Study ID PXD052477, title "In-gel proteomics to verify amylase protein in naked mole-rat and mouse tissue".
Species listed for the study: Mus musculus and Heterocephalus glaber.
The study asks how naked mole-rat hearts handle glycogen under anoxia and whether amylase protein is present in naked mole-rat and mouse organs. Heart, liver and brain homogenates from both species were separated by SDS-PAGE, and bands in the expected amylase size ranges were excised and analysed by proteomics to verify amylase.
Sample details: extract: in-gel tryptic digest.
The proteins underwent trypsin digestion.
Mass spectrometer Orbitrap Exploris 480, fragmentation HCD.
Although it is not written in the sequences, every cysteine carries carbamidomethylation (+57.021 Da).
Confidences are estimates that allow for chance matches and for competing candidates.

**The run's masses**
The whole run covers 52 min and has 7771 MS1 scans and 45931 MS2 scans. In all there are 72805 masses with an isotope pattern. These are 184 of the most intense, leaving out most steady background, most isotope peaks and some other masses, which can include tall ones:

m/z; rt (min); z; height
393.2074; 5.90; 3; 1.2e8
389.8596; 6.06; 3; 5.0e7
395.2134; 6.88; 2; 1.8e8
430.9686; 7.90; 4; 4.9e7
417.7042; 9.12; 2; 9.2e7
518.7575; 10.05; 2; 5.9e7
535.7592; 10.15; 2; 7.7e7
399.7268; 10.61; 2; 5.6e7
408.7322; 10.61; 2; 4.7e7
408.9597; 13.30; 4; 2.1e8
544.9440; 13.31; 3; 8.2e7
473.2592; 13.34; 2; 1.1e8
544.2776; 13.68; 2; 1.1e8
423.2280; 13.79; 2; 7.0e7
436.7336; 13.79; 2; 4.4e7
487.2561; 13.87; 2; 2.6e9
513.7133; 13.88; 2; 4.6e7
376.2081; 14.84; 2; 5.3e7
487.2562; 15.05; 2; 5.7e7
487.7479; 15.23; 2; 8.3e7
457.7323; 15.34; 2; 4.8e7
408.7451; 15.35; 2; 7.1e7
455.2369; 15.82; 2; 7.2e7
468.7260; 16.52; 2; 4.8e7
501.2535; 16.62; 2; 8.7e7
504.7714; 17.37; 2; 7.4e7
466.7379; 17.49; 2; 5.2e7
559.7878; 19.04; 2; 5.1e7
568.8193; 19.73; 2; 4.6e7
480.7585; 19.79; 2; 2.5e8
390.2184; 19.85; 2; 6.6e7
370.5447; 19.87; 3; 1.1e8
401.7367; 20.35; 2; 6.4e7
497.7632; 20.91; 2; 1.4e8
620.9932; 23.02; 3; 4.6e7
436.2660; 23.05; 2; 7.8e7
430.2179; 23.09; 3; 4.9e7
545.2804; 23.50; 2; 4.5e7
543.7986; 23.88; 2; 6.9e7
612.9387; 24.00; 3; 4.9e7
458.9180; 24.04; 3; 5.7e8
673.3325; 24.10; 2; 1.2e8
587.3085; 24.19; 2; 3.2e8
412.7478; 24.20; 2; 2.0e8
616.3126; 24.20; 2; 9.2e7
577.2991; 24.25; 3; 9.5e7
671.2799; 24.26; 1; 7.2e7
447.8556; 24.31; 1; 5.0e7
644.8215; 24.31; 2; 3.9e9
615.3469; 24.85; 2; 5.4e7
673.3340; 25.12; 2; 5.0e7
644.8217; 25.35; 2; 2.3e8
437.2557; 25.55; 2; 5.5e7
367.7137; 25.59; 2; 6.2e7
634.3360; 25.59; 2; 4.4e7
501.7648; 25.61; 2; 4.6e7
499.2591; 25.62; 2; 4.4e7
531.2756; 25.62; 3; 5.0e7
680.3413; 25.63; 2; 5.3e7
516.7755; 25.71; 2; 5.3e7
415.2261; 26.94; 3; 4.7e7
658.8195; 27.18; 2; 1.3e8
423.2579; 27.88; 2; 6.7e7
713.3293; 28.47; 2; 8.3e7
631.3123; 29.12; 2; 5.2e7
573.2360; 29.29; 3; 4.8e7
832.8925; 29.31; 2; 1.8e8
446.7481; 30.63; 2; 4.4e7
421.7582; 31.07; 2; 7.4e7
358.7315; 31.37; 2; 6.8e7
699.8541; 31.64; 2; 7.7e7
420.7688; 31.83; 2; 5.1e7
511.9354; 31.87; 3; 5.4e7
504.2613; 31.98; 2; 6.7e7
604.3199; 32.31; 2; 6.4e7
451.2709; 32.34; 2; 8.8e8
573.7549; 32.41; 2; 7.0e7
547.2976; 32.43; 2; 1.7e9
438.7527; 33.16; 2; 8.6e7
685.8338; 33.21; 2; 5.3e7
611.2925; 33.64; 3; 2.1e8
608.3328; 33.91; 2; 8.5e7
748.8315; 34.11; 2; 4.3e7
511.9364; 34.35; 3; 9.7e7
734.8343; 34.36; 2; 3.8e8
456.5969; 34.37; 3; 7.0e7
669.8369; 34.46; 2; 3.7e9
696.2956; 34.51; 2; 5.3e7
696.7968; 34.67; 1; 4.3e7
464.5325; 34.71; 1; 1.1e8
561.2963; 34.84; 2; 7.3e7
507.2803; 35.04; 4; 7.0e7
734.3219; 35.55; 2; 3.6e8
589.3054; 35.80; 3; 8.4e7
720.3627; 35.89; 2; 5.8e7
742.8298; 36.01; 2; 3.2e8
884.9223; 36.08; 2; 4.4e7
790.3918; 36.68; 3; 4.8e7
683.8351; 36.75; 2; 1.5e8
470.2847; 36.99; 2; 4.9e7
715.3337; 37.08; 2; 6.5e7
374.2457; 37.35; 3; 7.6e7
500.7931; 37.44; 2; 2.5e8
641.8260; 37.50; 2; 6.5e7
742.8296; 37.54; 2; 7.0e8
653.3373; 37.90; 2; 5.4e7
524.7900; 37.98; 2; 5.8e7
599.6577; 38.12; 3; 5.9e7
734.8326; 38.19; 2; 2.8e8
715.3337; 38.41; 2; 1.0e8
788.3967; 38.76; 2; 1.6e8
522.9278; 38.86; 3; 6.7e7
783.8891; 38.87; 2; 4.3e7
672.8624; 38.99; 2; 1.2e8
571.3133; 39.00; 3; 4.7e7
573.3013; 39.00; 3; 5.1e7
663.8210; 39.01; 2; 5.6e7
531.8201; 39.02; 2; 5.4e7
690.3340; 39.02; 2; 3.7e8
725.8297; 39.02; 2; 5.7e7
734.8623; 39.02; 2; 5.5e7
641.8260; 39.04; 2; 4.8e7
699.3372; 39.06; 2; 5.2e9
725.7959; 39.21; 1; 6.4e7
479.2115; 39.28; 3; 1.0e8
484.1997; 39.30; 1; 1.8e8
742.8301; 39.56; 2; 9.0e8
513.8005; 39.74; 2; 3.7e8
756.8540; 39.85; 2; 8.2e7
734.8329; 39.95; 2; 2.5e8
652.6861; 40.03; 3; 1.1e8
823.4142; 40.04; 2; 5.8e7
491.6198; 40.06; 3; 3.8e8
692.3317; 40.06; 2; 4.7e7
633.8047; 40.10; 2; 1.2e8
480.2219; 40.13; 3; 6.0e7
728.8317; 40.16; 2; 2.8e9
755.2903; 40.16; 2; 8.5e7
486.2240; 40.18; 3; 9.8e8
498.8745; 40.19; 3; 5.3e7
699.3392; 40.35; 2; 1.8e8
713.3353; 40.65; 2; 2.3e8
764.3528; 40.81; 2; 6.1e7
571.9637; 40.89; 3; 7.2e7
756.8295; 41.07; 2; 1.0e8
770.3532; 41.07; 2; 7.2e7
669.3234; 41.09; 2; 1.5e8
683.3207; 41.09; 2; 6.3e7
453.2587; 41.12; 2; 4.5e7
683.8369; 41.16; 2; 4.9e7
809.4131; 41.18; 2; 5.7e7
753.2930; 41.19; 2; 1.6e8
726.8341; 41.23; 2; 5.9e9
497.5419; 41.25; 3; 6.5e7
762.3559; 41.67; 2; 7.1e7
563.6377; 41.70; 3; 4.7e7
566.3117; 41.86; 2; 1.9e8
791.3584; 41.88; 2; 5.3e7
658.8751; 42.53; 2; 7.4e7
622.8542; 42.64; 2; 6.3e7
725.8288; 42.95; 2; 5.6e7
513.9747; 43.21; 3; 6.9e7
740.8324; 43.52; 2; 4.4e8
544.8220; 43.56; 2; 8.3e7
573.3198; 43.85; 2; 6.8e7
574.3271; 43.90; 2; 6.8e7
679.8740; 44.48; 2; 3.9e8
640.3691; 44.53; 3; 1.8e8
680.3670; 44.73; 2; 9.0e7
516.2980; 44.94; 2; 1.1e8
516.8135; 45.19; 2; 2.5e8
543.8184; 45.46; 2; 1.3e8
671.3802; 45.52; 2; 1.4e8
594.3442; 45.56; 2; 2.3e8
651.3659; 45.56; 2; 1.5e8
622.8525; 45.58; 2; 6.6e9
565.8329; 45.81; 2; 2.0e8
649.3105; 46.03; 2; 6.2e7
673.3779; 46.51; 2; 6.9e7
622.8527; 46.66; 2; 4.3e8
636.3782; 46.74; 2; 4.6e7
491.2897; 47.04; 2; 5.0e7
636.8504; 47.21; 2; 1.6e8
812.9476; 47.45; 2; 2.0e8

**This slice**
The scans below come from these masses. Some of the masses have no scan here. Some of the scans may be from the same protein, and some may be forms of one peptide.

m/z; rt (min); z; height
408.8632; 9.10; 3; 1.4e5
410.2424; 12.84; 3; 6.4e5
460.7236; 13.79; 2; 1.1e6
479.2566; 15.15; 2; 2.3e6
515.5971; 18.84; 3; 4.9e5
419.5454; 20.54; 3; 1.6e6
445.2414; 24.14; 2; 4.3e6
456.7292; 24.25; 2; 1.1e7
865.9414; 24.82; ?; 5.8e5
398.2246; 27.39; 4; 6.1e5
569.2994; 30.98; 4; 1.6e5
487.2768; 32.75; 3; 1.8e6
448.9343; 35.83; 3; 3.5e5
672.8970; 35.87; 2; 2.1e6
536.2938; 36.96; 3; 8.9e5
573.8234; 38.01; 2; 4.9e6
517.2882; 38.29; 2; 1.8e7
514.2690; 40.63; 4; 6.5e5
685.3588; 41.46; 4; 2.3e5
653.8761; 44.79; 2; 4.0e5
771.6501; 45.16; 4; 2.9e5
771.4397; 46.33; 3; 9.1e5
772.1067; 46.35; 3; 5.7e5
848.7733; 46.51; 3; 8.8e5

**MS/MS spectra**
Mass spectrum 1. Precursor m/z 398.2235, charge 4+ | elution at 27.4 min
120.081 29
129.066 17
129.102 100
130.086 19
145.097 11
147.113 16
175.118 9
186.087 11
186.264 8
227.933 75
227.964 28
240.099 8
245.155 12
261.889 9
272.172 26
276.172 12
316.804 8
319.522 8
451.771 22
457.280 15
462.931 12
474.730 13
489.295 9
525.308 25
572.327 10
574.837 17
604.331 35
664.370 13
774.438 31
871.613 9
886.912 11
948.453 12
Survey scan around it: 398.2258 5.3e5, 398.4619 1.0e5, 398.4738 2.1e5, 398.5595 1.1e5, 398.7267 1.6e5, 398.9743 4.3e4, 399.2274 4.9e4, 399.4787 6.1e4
Assigned peaks:
ion	m/z
Imm-F	120.081
y1-H2O	129.102
y1-NH3	130.086
y1	147.113
b2	186.087
y4(2+)	245.155
y8(2+)	451.771
y9(2+)	525.308
y10(2+)	574.837
y5	604.331
y7	774.438
Best candidate: GQQQVFKGLN(+0.98)DKVK
How sure: 0.98
Other candidates: nothing close

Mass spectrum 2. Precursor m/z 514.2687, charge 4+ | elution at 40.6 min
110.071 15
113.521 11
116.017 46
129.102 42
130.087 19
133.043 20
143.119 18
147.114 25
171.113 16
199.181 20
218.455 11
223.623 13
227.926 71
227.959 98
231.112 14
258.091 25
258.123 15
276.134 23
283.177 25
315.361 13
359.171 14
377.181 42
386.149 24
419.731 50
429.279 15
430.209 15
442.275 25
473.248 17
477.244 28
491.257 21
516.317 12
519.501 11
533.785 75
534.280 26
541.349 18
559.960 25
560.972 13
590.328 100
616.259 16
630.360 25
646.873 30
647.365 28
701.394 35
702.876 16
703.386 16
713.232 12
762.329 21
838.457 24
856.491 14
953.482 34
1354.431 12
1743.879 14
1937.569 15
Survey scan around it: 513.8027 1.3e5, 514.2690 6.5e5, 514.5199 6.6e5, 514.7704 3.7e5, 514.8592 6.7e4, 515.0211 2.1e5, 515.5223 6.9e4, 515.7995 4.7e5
Assigned peaks:
ion	m/z
Imm-H	110.071
y1-H2O	129.102
y1-NH3	130.087
Imm-C(cam)	133.043
y1	147.114
internal PC	258.091
b2-H2O	258.123
b2	276.134
internal PGK	283.177
b3-H2O	359.171
b3	377.181
internal PCQ	386.149
y8(2+)	419.731
y4	429.279
y9(2+)	477.244
y5	516.317
y10(2+)	533.785
y15(3+)	559.960
y11(2+)	590.328
b5-H2O	616.259
y6	630.360
y12(2+)	646.873
y7	701.394
b6	762.329
y8	838.457
y9	953.482
Best candidate: QFTPCQLLLDHANSPGKK
How sure: 0.99
Other candidates: nothing close

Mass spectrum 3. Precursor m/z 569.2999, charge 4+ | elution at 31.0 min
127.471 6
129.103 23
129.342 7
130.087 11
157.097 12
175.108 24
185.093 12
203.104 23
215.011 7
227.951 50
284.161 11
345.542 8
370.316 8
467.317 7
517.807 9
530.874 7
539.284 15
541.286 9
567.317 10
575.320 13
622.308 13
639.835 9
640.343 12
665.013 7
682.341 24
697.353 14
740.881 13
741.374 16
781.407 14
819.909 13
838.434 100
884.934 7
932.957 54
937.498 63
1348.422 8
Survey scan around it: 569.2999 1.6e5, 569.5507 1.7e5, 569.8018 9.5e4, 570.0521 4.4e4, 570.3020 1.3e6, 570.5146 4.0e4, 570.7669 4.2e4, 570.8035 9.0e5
Assigned peaks:
ion	m/z
y8(3+)	345.542
y8(2+)	517.807
y9(2+)	575.320
y16(3+)	622.308
y10(2+)	639.835
y10(2+) iso1	640.343
y17(3+)	665.013
y11(2+)	697.353
y12(2+)	740.881
b14(2+)	741.374
y14(2+)	819.909
y16(2+)	932.957
Best candidate: LPAKPEASSDEDIQYRVVTR
How sure: 0.90
Other candidates: nothing close

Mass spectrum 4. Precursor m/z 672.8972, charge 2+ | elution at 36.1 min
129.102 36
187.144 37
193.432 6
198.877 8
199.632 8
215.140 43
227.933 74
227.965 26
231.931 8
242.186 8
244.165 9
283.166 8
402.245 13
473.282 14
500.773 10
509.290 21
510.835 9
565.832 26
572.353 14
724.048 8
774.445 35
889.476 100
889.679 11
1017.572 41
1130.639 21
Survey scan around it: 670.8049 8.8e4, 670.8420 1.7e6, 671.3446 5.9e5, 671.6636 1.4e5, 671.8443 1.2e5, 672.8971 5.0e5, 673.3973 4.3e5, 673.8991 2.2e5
Assigned peaks:
ion	m/z
a2	187.144
b2	215.140
internal LK	242.186
y4	402.245
y5	473.282
y10-NH3(2+)	500.773
y10(2+)	509.290
y11(2+)	565.832
y6	572.353
y8	774.445
y9	889.476
y10	1017.572
Best candidate: TLLKDTTVAGLGR
How sure: 0.99
Other candidates: nothing close

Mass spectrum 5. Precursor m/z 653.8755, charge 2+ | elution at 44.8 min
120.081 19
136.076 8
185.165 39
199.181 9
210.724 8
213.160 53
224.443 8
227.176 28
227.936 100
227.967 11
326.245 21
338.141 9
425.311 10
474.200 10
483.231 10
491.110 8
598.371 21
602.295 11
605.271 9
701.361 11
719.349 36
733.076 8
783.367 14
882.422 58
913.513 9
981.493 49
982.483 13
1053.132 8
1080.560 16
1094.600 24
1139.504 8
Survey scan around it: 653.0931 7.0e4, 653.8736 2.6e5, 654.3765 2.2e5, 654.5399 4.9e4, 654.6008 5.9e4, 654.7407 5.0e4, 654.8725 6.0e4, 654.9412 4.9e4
Assigned peaks:
ion	m/z
Imm-F	120.081
Imm-Y	136.076
a2	185.165
internal II-CO	199.181
b2	213.160
internal II	227.176
b3	326.245
b4	425.311
y4	483.231
y7	783.367
y8	882.422
y9	981.493
y10	1094.600
Best candidate: VIIVVKDGPGFY
How sure: 0.90
Other candidates: nothing close

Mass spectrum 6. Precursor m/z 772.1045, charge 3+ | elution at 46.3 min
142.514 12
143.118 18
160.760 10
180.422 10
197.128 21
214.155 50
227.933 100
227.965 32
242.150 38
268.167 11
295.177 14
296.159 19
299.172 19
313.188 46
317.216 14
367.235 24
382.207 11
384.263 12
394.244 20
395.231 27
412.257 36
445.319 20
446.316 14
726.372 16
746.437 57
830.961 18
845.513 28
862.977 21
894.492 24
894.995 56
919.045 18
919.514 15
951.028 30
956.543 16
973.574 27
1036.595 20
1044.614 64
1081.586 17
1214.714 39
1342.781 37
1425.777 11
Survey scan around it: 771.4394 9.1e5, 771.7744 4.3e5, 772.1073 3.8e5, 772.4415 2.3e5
Assigned peaks:
ion	m/z
a2	214.155
b2	242.150
b3-H2O	295.177
b3-NH3	296.159
internal AQV	299.172
b3	313.188
y3	317.216
a4	384.263
b4-H2O	394.244
b4-NH3	395.231
b4	412.257
y4	445.319
y7	746.437
y8	845.513
y19(2+)	894.492
y19(2+) iso1	894.995
y20(2+)	951.028
y9-NH3	956.543
y9	973.574
y10	1044.614
b12-NH3	1081.586
y12	1214.714
y14	1342.781
Best candidate: QLAVLGAGLM(+15.99)GAGIAQVSVDKGLK via the M+2 peak
How sure: 0.90
Other candidates: nothing close

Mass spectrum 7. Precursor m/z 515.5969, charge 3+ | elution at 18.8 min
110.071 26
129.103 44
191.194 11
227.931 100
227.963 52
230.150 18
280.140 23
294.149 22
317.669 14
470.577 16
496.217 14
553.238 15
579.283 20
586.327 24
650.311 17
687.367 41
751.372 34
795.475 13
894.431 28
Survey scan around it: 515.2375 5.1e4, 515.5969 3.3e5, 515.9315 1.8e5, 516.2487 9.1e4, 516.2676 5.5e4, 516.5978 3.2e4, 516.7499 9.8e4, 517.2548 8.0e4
Assigned peaks:
ion	m/z
Imm-H	110.071
y1-H2O	129.103
y2-CH4SO	230.150
b3	280.140
y2	294.149
b5	496.217
b6	553.238
y5	579.283
y7-CH4SO	687.367
y7	751.372
Best candidate: AAHSEGKITAGLDM(+15.99)K
How sure: 0.99
Other candidates: nothing close

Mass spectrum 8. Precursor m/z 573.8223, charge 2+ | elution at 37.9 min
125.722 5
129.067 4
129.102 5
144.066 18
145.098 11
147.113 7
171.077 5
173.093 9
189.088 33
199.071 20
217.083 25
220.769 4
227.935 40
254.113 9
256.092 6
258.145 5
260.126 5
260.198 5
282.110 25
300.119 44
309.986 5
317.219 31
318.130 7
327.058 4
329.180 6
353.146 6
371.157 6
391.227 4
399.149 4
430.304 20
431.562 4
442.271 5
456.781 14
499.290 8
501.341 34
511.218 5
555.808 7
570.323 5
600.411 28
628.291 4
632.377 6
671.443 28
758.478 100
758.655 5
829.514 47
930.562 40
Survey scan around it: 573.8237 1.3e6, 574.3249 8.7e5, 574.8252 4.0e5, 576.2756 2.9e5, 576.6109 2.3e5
Assigned peaks:
ion	m/z
y1-H2O	129.102
internal TA-CO	145.098
y1	147.113
internal TA	173.093
a2	189.088
b2-H2O	199.071
b2	217.083
internal SAV	258.145
internal TAS	260.126
y2	260.198
b3-H2O	300.119
y3	317.219
b3	318.130
internal ASAV	329.180
b4-H2O	371.157
y4	430.304
y10-H2O(2+)	456.781
y5	501.341
y6	600.411
b7-H2O	628.291
y7	671.443
y8	758.478
y9	829.514
y10	930.562
Best candidate: DTTASAVALGLK
How sure: 0.99
Other candidates: nothing close

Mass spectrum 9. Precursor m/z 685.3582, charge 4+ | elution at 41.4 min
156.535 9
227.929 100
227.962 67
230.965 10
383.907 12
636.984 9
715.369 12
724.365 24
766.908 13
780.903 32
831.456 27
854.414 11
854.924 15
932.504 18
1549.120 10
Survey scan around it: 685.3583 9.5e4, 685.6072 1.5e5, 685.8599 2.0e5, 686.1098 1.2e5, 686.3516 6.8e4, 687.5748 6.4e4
Assigned peaks:
ion	m/z
b14(2+)	724.365
b15(2+)	780.903
y8	831.456
y9	932.504
Best candidate: GM(+15.99)DKILLSSGRDASLM(+15.99)VTNDGATILK
How sure: 0.60
Other candidates: another sequence or form (0.40)

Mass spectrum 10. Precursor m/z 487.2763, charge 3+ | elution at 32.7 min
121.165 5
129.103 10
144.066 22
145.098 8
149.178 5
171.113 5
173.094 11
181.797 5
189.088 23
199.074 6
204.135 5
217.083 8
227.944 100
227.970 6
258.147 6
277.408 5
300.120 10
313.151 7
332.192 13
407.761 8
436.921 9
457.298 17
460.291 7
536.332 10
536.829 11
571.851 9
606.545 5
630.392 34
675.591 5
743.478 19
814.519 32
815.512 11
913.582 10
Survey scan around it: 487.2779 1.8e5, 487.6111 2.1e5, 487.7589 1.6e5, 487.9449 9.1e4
Compared with scan 8, this peptide measures about 313.18 Da heavier. Recurring here: that scan's b2. Moved by the same mass: that scan's y1 to 460.291 (y4 here), y3 to 630.392 (y6 here), y4 to 743.478 (y7 here), y5 to 814.519 (y8 here), y6 to 913.582 (y9 here).
Assigned peaks:
ion	m/z
y1-H2O	129.103
internal TA-CO	145.098
internal AV	171.113
internal TA	173.094
a2	189.088
b2-H2O	199.074
y2	204.135
b2	217.083
internal SAV	258.147
b3-H2O	300.120
y3	332.192
y8(2+)	407.761
y9(2+)	457.298
y4	460.291
y11(2+)	536.332
y11(2+) iso1	536.829
y12(2+)	571.851
y6	630.392
y7	743.478
y8	814.519
y9	913.582
Best candidate: DTTASAVALGLKQGK
How sure: 0.99
Other candidates: nothing close

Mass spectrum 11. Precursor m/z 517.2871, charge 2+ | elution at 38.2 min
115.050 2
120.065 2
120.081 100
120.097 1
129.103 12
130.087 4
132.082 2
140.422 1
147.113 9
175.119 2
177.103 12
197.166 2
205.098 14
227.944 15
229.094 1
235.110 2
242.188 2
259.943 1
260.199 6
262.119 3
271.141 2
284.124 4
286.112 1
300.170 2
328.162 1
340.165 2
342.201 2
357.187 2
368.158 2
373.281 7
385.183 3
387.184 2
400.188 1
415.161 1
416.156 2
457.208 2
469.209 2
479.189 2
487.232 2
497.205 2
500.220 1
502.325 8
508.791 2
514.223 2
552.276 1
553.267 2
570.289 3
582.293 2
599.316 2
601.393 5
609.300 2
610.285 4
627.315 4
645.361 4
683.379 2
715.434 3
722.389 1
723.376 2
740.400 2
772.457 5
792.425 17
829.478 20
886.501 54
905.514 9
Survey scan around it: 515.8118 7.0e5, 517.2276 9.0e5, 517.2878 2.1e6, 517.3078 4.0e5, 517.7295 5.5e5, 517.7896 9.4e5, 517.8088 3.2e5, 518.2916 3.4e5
Assigned peaks:
ion	m/z
internal GG	115.050
Imm-F	120.081
y1-H2O	129.103
y1-NH3	130.087
y1	147.113
a2	177.103
b2	205.098
internal GGN	229.094
y2-H2O	242.188
y2	260.199
b3	262.119
internal GNV	271.141
internal GGNV	328.162
internal VEL	342.201
y3	373.281
b5-NH3	416.156
y4	502.325
y5	601.393
y6	715.434
y7	772.457
y8	829.478
y9	886.501
Best candidate: FGGGNVELLK
How sure: 0.99
Other candidates: nothing close

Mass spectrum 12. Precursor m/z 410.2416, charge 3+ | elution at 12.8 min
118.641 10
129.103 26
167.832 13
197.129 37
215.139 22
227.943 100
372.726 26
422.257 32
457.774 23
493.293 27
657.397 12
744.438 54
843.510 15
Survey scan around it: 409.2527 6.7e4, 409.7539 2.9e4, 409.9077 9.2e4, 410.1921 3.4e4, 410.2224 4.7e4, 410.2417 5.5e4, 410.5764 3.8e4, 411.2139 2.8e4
Assigned peaks:
ion	m/z
y1-H2O	129.103
a2	215.139
y6(2+)	372.726
y7(2+)	422.257
y8(2+)	457.774
y9(2+)	493.293
y5	657.397
y6	744.438
y7	843.510
Best candidate: EIAAVSKRPEK via the M+1 peak
How sure: 0.99
Other candidates: nothing close

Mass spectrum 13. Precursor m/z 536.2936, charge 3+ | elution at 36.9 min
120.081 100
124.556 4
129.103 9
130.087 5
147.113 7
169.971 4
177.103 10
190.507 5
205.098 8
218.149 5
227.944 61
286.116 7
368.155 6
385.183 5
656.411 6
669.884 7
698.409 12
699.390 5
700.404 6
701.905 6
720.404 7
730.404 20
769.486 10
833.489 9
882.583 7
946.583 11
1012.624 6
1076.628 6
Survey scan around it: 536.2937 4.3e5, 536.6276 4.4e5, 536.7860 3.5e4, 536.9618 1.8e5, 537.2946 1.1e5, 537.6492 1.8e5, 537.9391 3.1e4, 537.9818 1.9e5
Compared with scan 11, this peptide measures about 573.30 Da heavier. The peaks in common include scan 11's b2 and y1. Shifted by that mass: that scan's y2 to 833.489 (y7 here), y3 to 946.583 (y8 here).
Assigned peaks:
ion	m/z
Imm-F	120.081
y1-H2O	129.103
y1-NH3	130.087
y1	147.113
a2	177.103
b2	205.098
y2	218.149
internal GGGN	286.116
y6-CH4SO	656.411
y6	720.404
y14(2+)	730.404
y7	833.489
y8-CH4SO	882.583
y8	946.583
Best candidate: FGGGNVELLKQM(+15.99)VAK
How sure: 0.98
Other candidates: nothing close

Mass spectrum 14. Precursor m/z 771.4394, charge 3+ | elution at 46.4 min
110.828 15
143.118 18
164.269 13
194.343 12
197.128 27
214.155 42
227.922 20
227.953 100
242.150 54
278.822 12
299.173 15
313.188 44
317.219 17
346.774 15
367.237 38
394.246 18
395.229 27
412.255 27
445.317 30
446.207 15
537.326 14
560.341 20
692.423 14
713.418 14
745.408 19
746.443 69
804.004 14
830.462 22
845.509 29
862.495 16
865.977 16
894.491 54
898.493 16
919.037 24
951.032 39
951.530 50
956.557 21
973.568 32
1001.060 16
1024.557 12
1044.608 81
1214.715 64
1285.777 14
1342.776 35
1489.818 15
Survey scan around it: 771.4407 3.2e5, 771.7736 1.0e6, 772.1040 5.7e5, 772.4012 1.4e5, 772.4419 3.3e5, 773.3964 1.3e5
Assigned peaks:
ion	m/z
a2	214.155
b2	242.150
internal AQV	299.173
b3	313.188
y3	317.219
b4-H2O	394.246
b4-NH3	395.229
b4	412.255
y4	445.317
y5	560.341
y15(2+)	745.408
y7	746.443
y17(2+)	830.462
y8	845.509
y19-CH4SO(2+)	862.495
y18(2+)	865.977
y19(2+)	894.491
y20-CH4SO(2+)	919.037
y20(2+)	951.032
y20(2+) iso1	951.530
y9	973.568
y10	1044.608
y12	1214.715
y14	1342.776
y15	1489.818
Best candidate: QLAVLGAGLM(+15.99)GAGIAQVSVDKGLK
How sure: 0.99
Other candidates: nothing close

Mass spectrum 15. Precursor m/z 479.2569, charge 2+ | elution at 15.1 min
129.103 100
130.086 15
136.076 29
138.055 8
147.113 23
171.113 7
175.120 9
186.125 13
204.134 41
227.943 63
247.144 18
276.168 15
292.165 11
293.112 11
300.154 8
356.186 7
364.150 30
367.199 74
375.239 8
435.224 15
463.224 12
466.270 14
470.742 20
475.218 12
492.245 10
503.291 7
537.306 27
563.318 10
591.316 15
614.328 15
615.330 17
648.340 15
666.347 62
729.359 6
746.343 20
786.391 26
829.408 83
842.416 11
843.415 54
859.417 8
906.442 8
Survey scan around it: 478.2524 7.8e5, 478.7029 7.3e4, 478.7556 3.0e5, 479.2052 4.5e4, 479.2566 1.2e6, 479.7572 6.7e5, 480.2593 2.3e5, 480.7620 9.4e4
Assigned peaks:
ion	m/z
y1-H2O	129.103
y1-NH3	130.086
Imm-Y	136.076
y1	147.113
internal AV	171.113
y2-H2O	186.125
y2	204.134
b2	292.165
internal YE	293.112
internal EAV	300.154
internal YEA	364.150
y3	367.199
y4	466.270
p-NH3(2+)	470.742
b4-NH3	475.218
b4	492.245
y5	537.306
a5	563.318
b5	591.316
y6-H2O	648.340
y6	666.347
y7	829.408
Best candidate: KYEAVYGK
How sure: 0.99
Other candidates: nothing close

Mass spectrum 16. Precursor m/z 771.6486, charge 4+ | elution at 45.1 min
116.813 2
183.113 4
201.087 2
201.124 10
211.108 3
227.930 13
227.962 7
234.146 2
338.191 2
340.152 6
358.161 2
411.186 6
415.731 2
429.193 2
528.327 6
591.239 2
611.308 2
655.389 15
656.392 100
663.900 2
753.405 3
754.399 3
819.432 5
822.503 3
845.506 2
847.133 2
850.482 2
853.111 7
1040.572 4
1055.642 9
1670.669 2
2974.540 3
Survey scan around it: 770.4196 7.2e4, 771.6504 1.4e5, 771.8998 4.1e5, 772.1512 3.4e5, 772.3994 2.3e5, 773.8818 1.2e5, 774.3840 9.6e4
Assigned peaks:
ion	m/z
a2	201.124
b2-H2O	211.108
y2	234.146
b3-H2O	340.152
b3	358.161
b4-H2O	411.186
b4	429.193
y10(2+)	528.327
b6-H2O	611.308
y13-NH3(2+)	655.389
y13(2+)	663.900
y8	845.506
y17(2+)	850.482
y10	1055.642
Best candidate: EVEAVTPDHCVFASNTSALPIKEIAAVSK
How sure: 0.90
Other candidates: nothing close

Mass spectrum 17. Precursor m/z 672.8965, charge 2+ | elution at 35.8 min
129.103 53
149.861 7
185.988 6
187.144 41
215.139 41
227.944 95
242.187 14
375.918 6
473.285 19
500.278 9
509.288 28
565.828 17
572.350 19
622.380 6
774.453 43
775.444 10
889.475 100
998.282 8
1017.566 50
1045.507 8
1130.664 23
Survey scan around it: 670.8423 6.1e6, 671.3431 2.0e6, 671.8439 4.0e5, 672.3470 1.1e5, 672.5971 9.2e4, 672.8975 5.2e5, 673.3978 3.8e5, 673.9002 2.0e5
The same precursor as scan 4 and at about the same time. Shared peaks include that scan's b2, y5, y6, y8, y9, y10, y10(2+) and y11(2+).
Assigned peaks:
ion	m/z
a2	187.144
b2	215.139
internal LK	242.187
y5	473.285
y10-H2O(2+)	500.278
y10(2+)	509.288
y11(2+)	565.828
y6	572.350
y12(2+)	622.380
y8	774.453
y9	889.475
y10	1017.566
y11	1130.664
Best candidate: TLLKDTTVAGLGR
How sure: 0.99
Other candidates: nothing close

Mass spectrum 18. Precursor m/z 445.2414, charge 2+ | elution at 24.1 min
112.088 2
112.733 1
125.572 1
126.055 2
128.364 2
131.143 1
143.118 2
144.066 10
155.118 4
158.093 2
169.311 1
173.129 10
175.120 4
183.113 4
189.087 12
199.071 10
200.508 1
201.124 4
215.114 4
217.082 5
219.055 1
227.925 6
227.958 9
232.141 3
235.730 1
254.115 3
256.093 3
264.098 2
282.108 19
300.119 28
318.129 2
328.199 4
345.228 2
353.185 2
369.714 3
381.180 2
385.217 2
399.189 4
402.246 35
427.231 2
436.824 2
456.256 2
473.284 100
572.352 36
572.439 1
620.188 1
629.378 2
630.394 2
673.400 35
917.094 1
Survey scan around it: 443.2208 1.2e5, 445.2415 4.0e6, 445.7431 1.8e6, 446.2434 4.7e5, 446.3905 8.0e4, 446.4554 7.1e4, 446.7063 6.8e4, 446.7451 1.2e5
Compared with scan 4, the neutral mass is about 455.31 Da lighter. Recurring here: scan 4's y4, y5 and y6.
Assigned peaks:
ion	m/z
Imm-R-NH3	112.088
y1-NH3	158.093
internal TV-CO	173.129
y1	175.120
internal TV-H2O	183.113
a2	189.087
b2-H2O	199.071
internal TV	201.124
y2-NH3	215.114
b2	217.082
y2	232.141
b3-H2O	300.119
b3	318.129
y3-NH3	328.199
y3	345.228
y4-NH3	385.217
b4-H2O	399.189
y4	402.246
y5-NH3	456.256
y5	473.284
y6	572.352
y7	673.400
Best candidate: DTTVAGLGR
How sure: 0.99
Other candidates: nothing close

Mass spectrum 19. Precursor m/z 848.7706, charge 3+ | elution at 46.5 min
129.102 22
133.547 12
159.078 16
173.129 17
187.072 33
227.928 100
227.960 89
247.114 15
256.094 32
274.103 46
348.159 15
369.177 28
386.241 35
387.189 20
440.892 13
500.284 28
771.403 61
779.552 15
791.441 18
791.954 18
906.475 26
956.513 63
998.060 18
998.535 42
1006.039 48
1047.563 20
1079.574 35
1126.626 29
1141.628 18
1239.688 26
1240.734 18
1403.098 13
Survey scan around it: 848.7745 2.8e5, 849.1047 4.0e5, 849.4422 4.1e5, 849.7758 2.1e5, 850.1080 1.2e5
Assigned peaks:
ion	m/z
y1-H2O	129.102
a2	159.078
b2	187.072
internal M(+15.99)V	247.114
b3-H2O	256.094
b3	274.103
internal SLM(+15.99)	348.159
b4-H2O	369.177
y4	386.241
b4	387.189
y5	500.284
y8	771.403
y19(2+)	956.513
y10	998.535
y20(2+)	1006.039
y21-CH4SO(2+)	1047.563
y21(2+)	1079.574
y11	1126.626
Best candidate: DASLM(+15.99)VTNDGATILKNIGVDNPAAK
How sure: 0.99
Other candidates: nothing close

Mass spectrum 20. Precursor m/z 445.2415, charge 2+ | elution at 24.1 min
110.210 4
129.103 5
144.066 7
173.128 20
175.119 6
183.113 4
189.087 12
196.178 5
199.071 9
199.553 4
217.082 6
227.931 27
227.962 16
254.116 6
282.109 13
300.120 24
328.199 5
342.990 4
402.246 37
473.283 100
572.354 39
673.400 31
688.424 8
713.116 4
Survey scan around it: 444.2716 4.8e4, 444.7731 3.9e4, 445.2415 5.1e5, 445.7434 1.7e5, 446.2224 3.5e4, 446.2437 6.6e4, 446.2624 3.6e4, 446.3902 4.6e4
Same precursor as scan 18 and at about the same time. Shared peaks include scan 18's b2, y1, y4, y5, y6 and y7.
Assigned peaks:
ion	m/z
y1	175.119
a2	189.087
b2-H2O	199.071
b2	217.082
b3-H2O	300.120
y3-NH3	328.199
y4	402.246
y5	473.283
y6	572.354
y7	673.400
Best candidate: DTTVAGLGR
How sure: 0.99
Other candidates: nothing close

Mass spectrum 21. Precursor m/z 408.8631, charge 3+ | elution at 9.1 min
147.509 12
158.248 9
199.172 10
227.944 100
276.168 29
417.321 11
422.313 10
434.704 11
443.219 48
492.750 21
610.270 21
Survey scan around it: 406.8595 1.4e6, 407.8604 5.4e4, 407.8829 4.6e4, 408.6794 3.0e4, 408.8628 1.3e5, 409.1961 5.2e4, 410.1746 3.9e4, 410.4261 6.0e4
Assigned peaks:
ion	m/z
y2	276.168
y8-NH3(2+)	434.704
y8(2+)	443.219
y9(2+)	492.750
Best candidate: (-17.03)-QEVGSHGRDTR
How sure: 0.90
Other candidates: nothing close

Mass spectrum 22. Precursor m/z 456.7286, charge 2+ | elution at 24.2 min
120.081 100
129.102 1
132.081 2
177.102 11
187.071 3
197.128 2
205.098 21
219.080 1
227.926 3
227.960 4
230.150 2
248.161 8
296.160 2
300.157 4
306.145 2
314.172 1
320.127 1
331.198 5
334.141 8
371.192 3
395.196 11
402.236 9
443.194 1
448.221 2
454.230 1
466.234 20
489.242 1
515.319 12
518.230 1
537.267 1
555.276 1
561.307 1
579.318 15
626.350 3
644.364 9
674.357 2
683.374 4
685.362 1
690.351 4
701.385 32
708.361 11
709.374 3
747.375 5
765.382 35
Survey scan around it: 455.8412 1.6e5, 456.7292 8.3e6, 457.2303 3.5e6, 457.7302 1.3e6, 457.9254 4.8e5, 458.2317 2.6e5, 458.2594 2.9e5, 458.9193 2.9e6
Assigned peaks:
ion	m/z
Imm-F	120.081
y1-H2O	129.102
a2	177.102
internal GE	187.071
b2	205.098
internal AM(+15.99)	219.080
y2-H2O	230.150
y2	248.161
internal ELA-H2O	296.160
internal GEL	300.157
a3	306.145
internal ELA	314.172
internal AM(+15.99)T	320.127
y3-CH4SO	331.198
b3	334.141
internal GELA	371.192
y3	395.196
y4-CH4SO	402.236
y4-H2O	448.221
y4	466.234
y5-CH4SO	515.319
y5-H2O	561.307
y5	579.318
y6-CH4SO	644.364
y6-H2O	690.351
y7-CH4SO	701.385
y6	708.361
y7-H2O	747.375
y7	765.382
Best candidate: FGELAM(+15.99)TK
How sure: 0.99
Other candidates: nothing close

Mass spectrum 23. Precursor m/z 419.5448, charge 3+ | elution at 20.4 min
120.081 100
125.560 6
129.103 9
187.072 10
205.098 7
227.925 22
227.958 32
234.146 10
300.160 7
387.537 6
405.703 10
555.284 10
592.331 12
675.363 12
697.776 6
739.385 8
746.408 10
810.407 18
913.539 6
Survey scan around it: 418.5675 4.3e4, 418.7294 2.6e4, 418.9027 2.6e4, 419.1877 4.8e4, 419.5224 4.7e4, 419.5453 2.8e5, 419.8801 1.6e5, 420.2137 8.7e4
Compared with scan 22, this peptide measures about 344.17 Da heavier. Recurring here: scan 22's b2. Moved by the same mass: scan 22's y2 to 592.331 (y5 here), y4 to 810.407 (y7 here).
Assigned peaks:
ion	m/z
Imm-F	120.081
y1-H2O	129.103
internal GE	187.072
b2	205.098
y2	234.146
y7(2+)	405.703
y10(2+)	555.284
y5	592.331
y7-CH4SO	746.408
y7	810.407
Best candidate: FGELAM(+15.99)TKESK
How sure: 0.99
Other candidates: nothing close

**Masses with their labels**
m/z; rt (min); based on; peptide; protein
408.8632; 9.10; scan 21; (-17.03)-QEVGSHGRDTR; Sars1
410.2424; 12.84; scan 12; EIAAVSKRPEK via the M+1 peak; HADHA
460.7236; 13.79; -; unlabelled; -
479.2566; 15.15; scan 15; KYEAVYGK; HADHA
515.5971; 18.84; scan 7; AAHSEGKITAGLDM(+15.99)K; CCT2
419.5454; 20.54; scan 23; FGELAM(+15.99)TKESK; HADHA
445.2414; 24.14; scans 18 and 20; DTTVAGLGR; HADHA
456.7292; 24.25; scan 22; FGELAM(+15.99)TK; HADHA
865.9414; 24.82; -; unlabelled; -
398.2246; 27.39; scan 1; GQQQVFKGLN(+0.98)DKVK; HADHA
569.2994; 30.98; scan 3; LPAKPEASSDEDIQYRVVTR; HADHA
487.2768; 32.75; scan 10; DTTASAVALGLKQGK; HADHA
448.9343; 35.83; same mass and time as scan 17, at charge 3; TLLKDTTVAGLGR; HADHA
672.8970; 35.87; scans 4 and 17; TLLKDTTVAGLGR; HADHA
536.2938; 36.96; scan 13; FGGGNVELLKQM(+15.99)VAK; HADHA
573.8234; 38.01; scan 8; DTTASAVALGLK; HADHA
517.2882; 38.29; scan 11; FGGGNVELLK; HADHA
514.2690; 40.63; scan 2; QFTPCQLLLDHANSPGKK; HADHA
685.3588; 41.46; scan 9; GM(+15.99)DKILLSSGRDASLM(+15.99)VTNDGATILK (uncertain); CCT2, if the peptide is right
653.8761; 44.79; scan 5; VIIVVKDGPGFY; HADHA
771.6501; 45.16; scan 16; EVEAVTPDHCVFASNTSALPIKEIAAVSK; HADHA
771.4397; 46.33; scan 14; QLAVLGAGLM(+15.99)GAGIAQVSVDKGLK; HADHA
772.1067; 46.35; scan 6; QLAVLGAGLM(+15.99)GAGIAQVSVDKGLK via the M+2 peak; HADHA
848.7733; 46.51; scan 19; DASLM(+15.99)VTNDGATILKNIGVDNPAAK; CCT2

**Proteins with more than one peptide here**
- Scans 1, 2, 3, 4, 5, 6, 8, 10, 11, 12, 13, 14, 15, 16, 17, 18, 20, 22 and 23: 16 peptides of Trifunctional enzyme subunit alpha, mitochondrial (HADHA, G5CBK7, Heterocephalus glaber). These scans cover residues 327-337, 363-413, 461-493, 520-546, 611-625, 661-680 and 735-760 of its 763 residues.
- Scans 7 and 19: 2 peptides of T-complex protein 1 subunit beta (CCT2, A0A0P6JGG8, Heterocephalus glaber). These scans cover residues 58-82 and 467-481 of its 535 residues. Scan 9 may belong here too.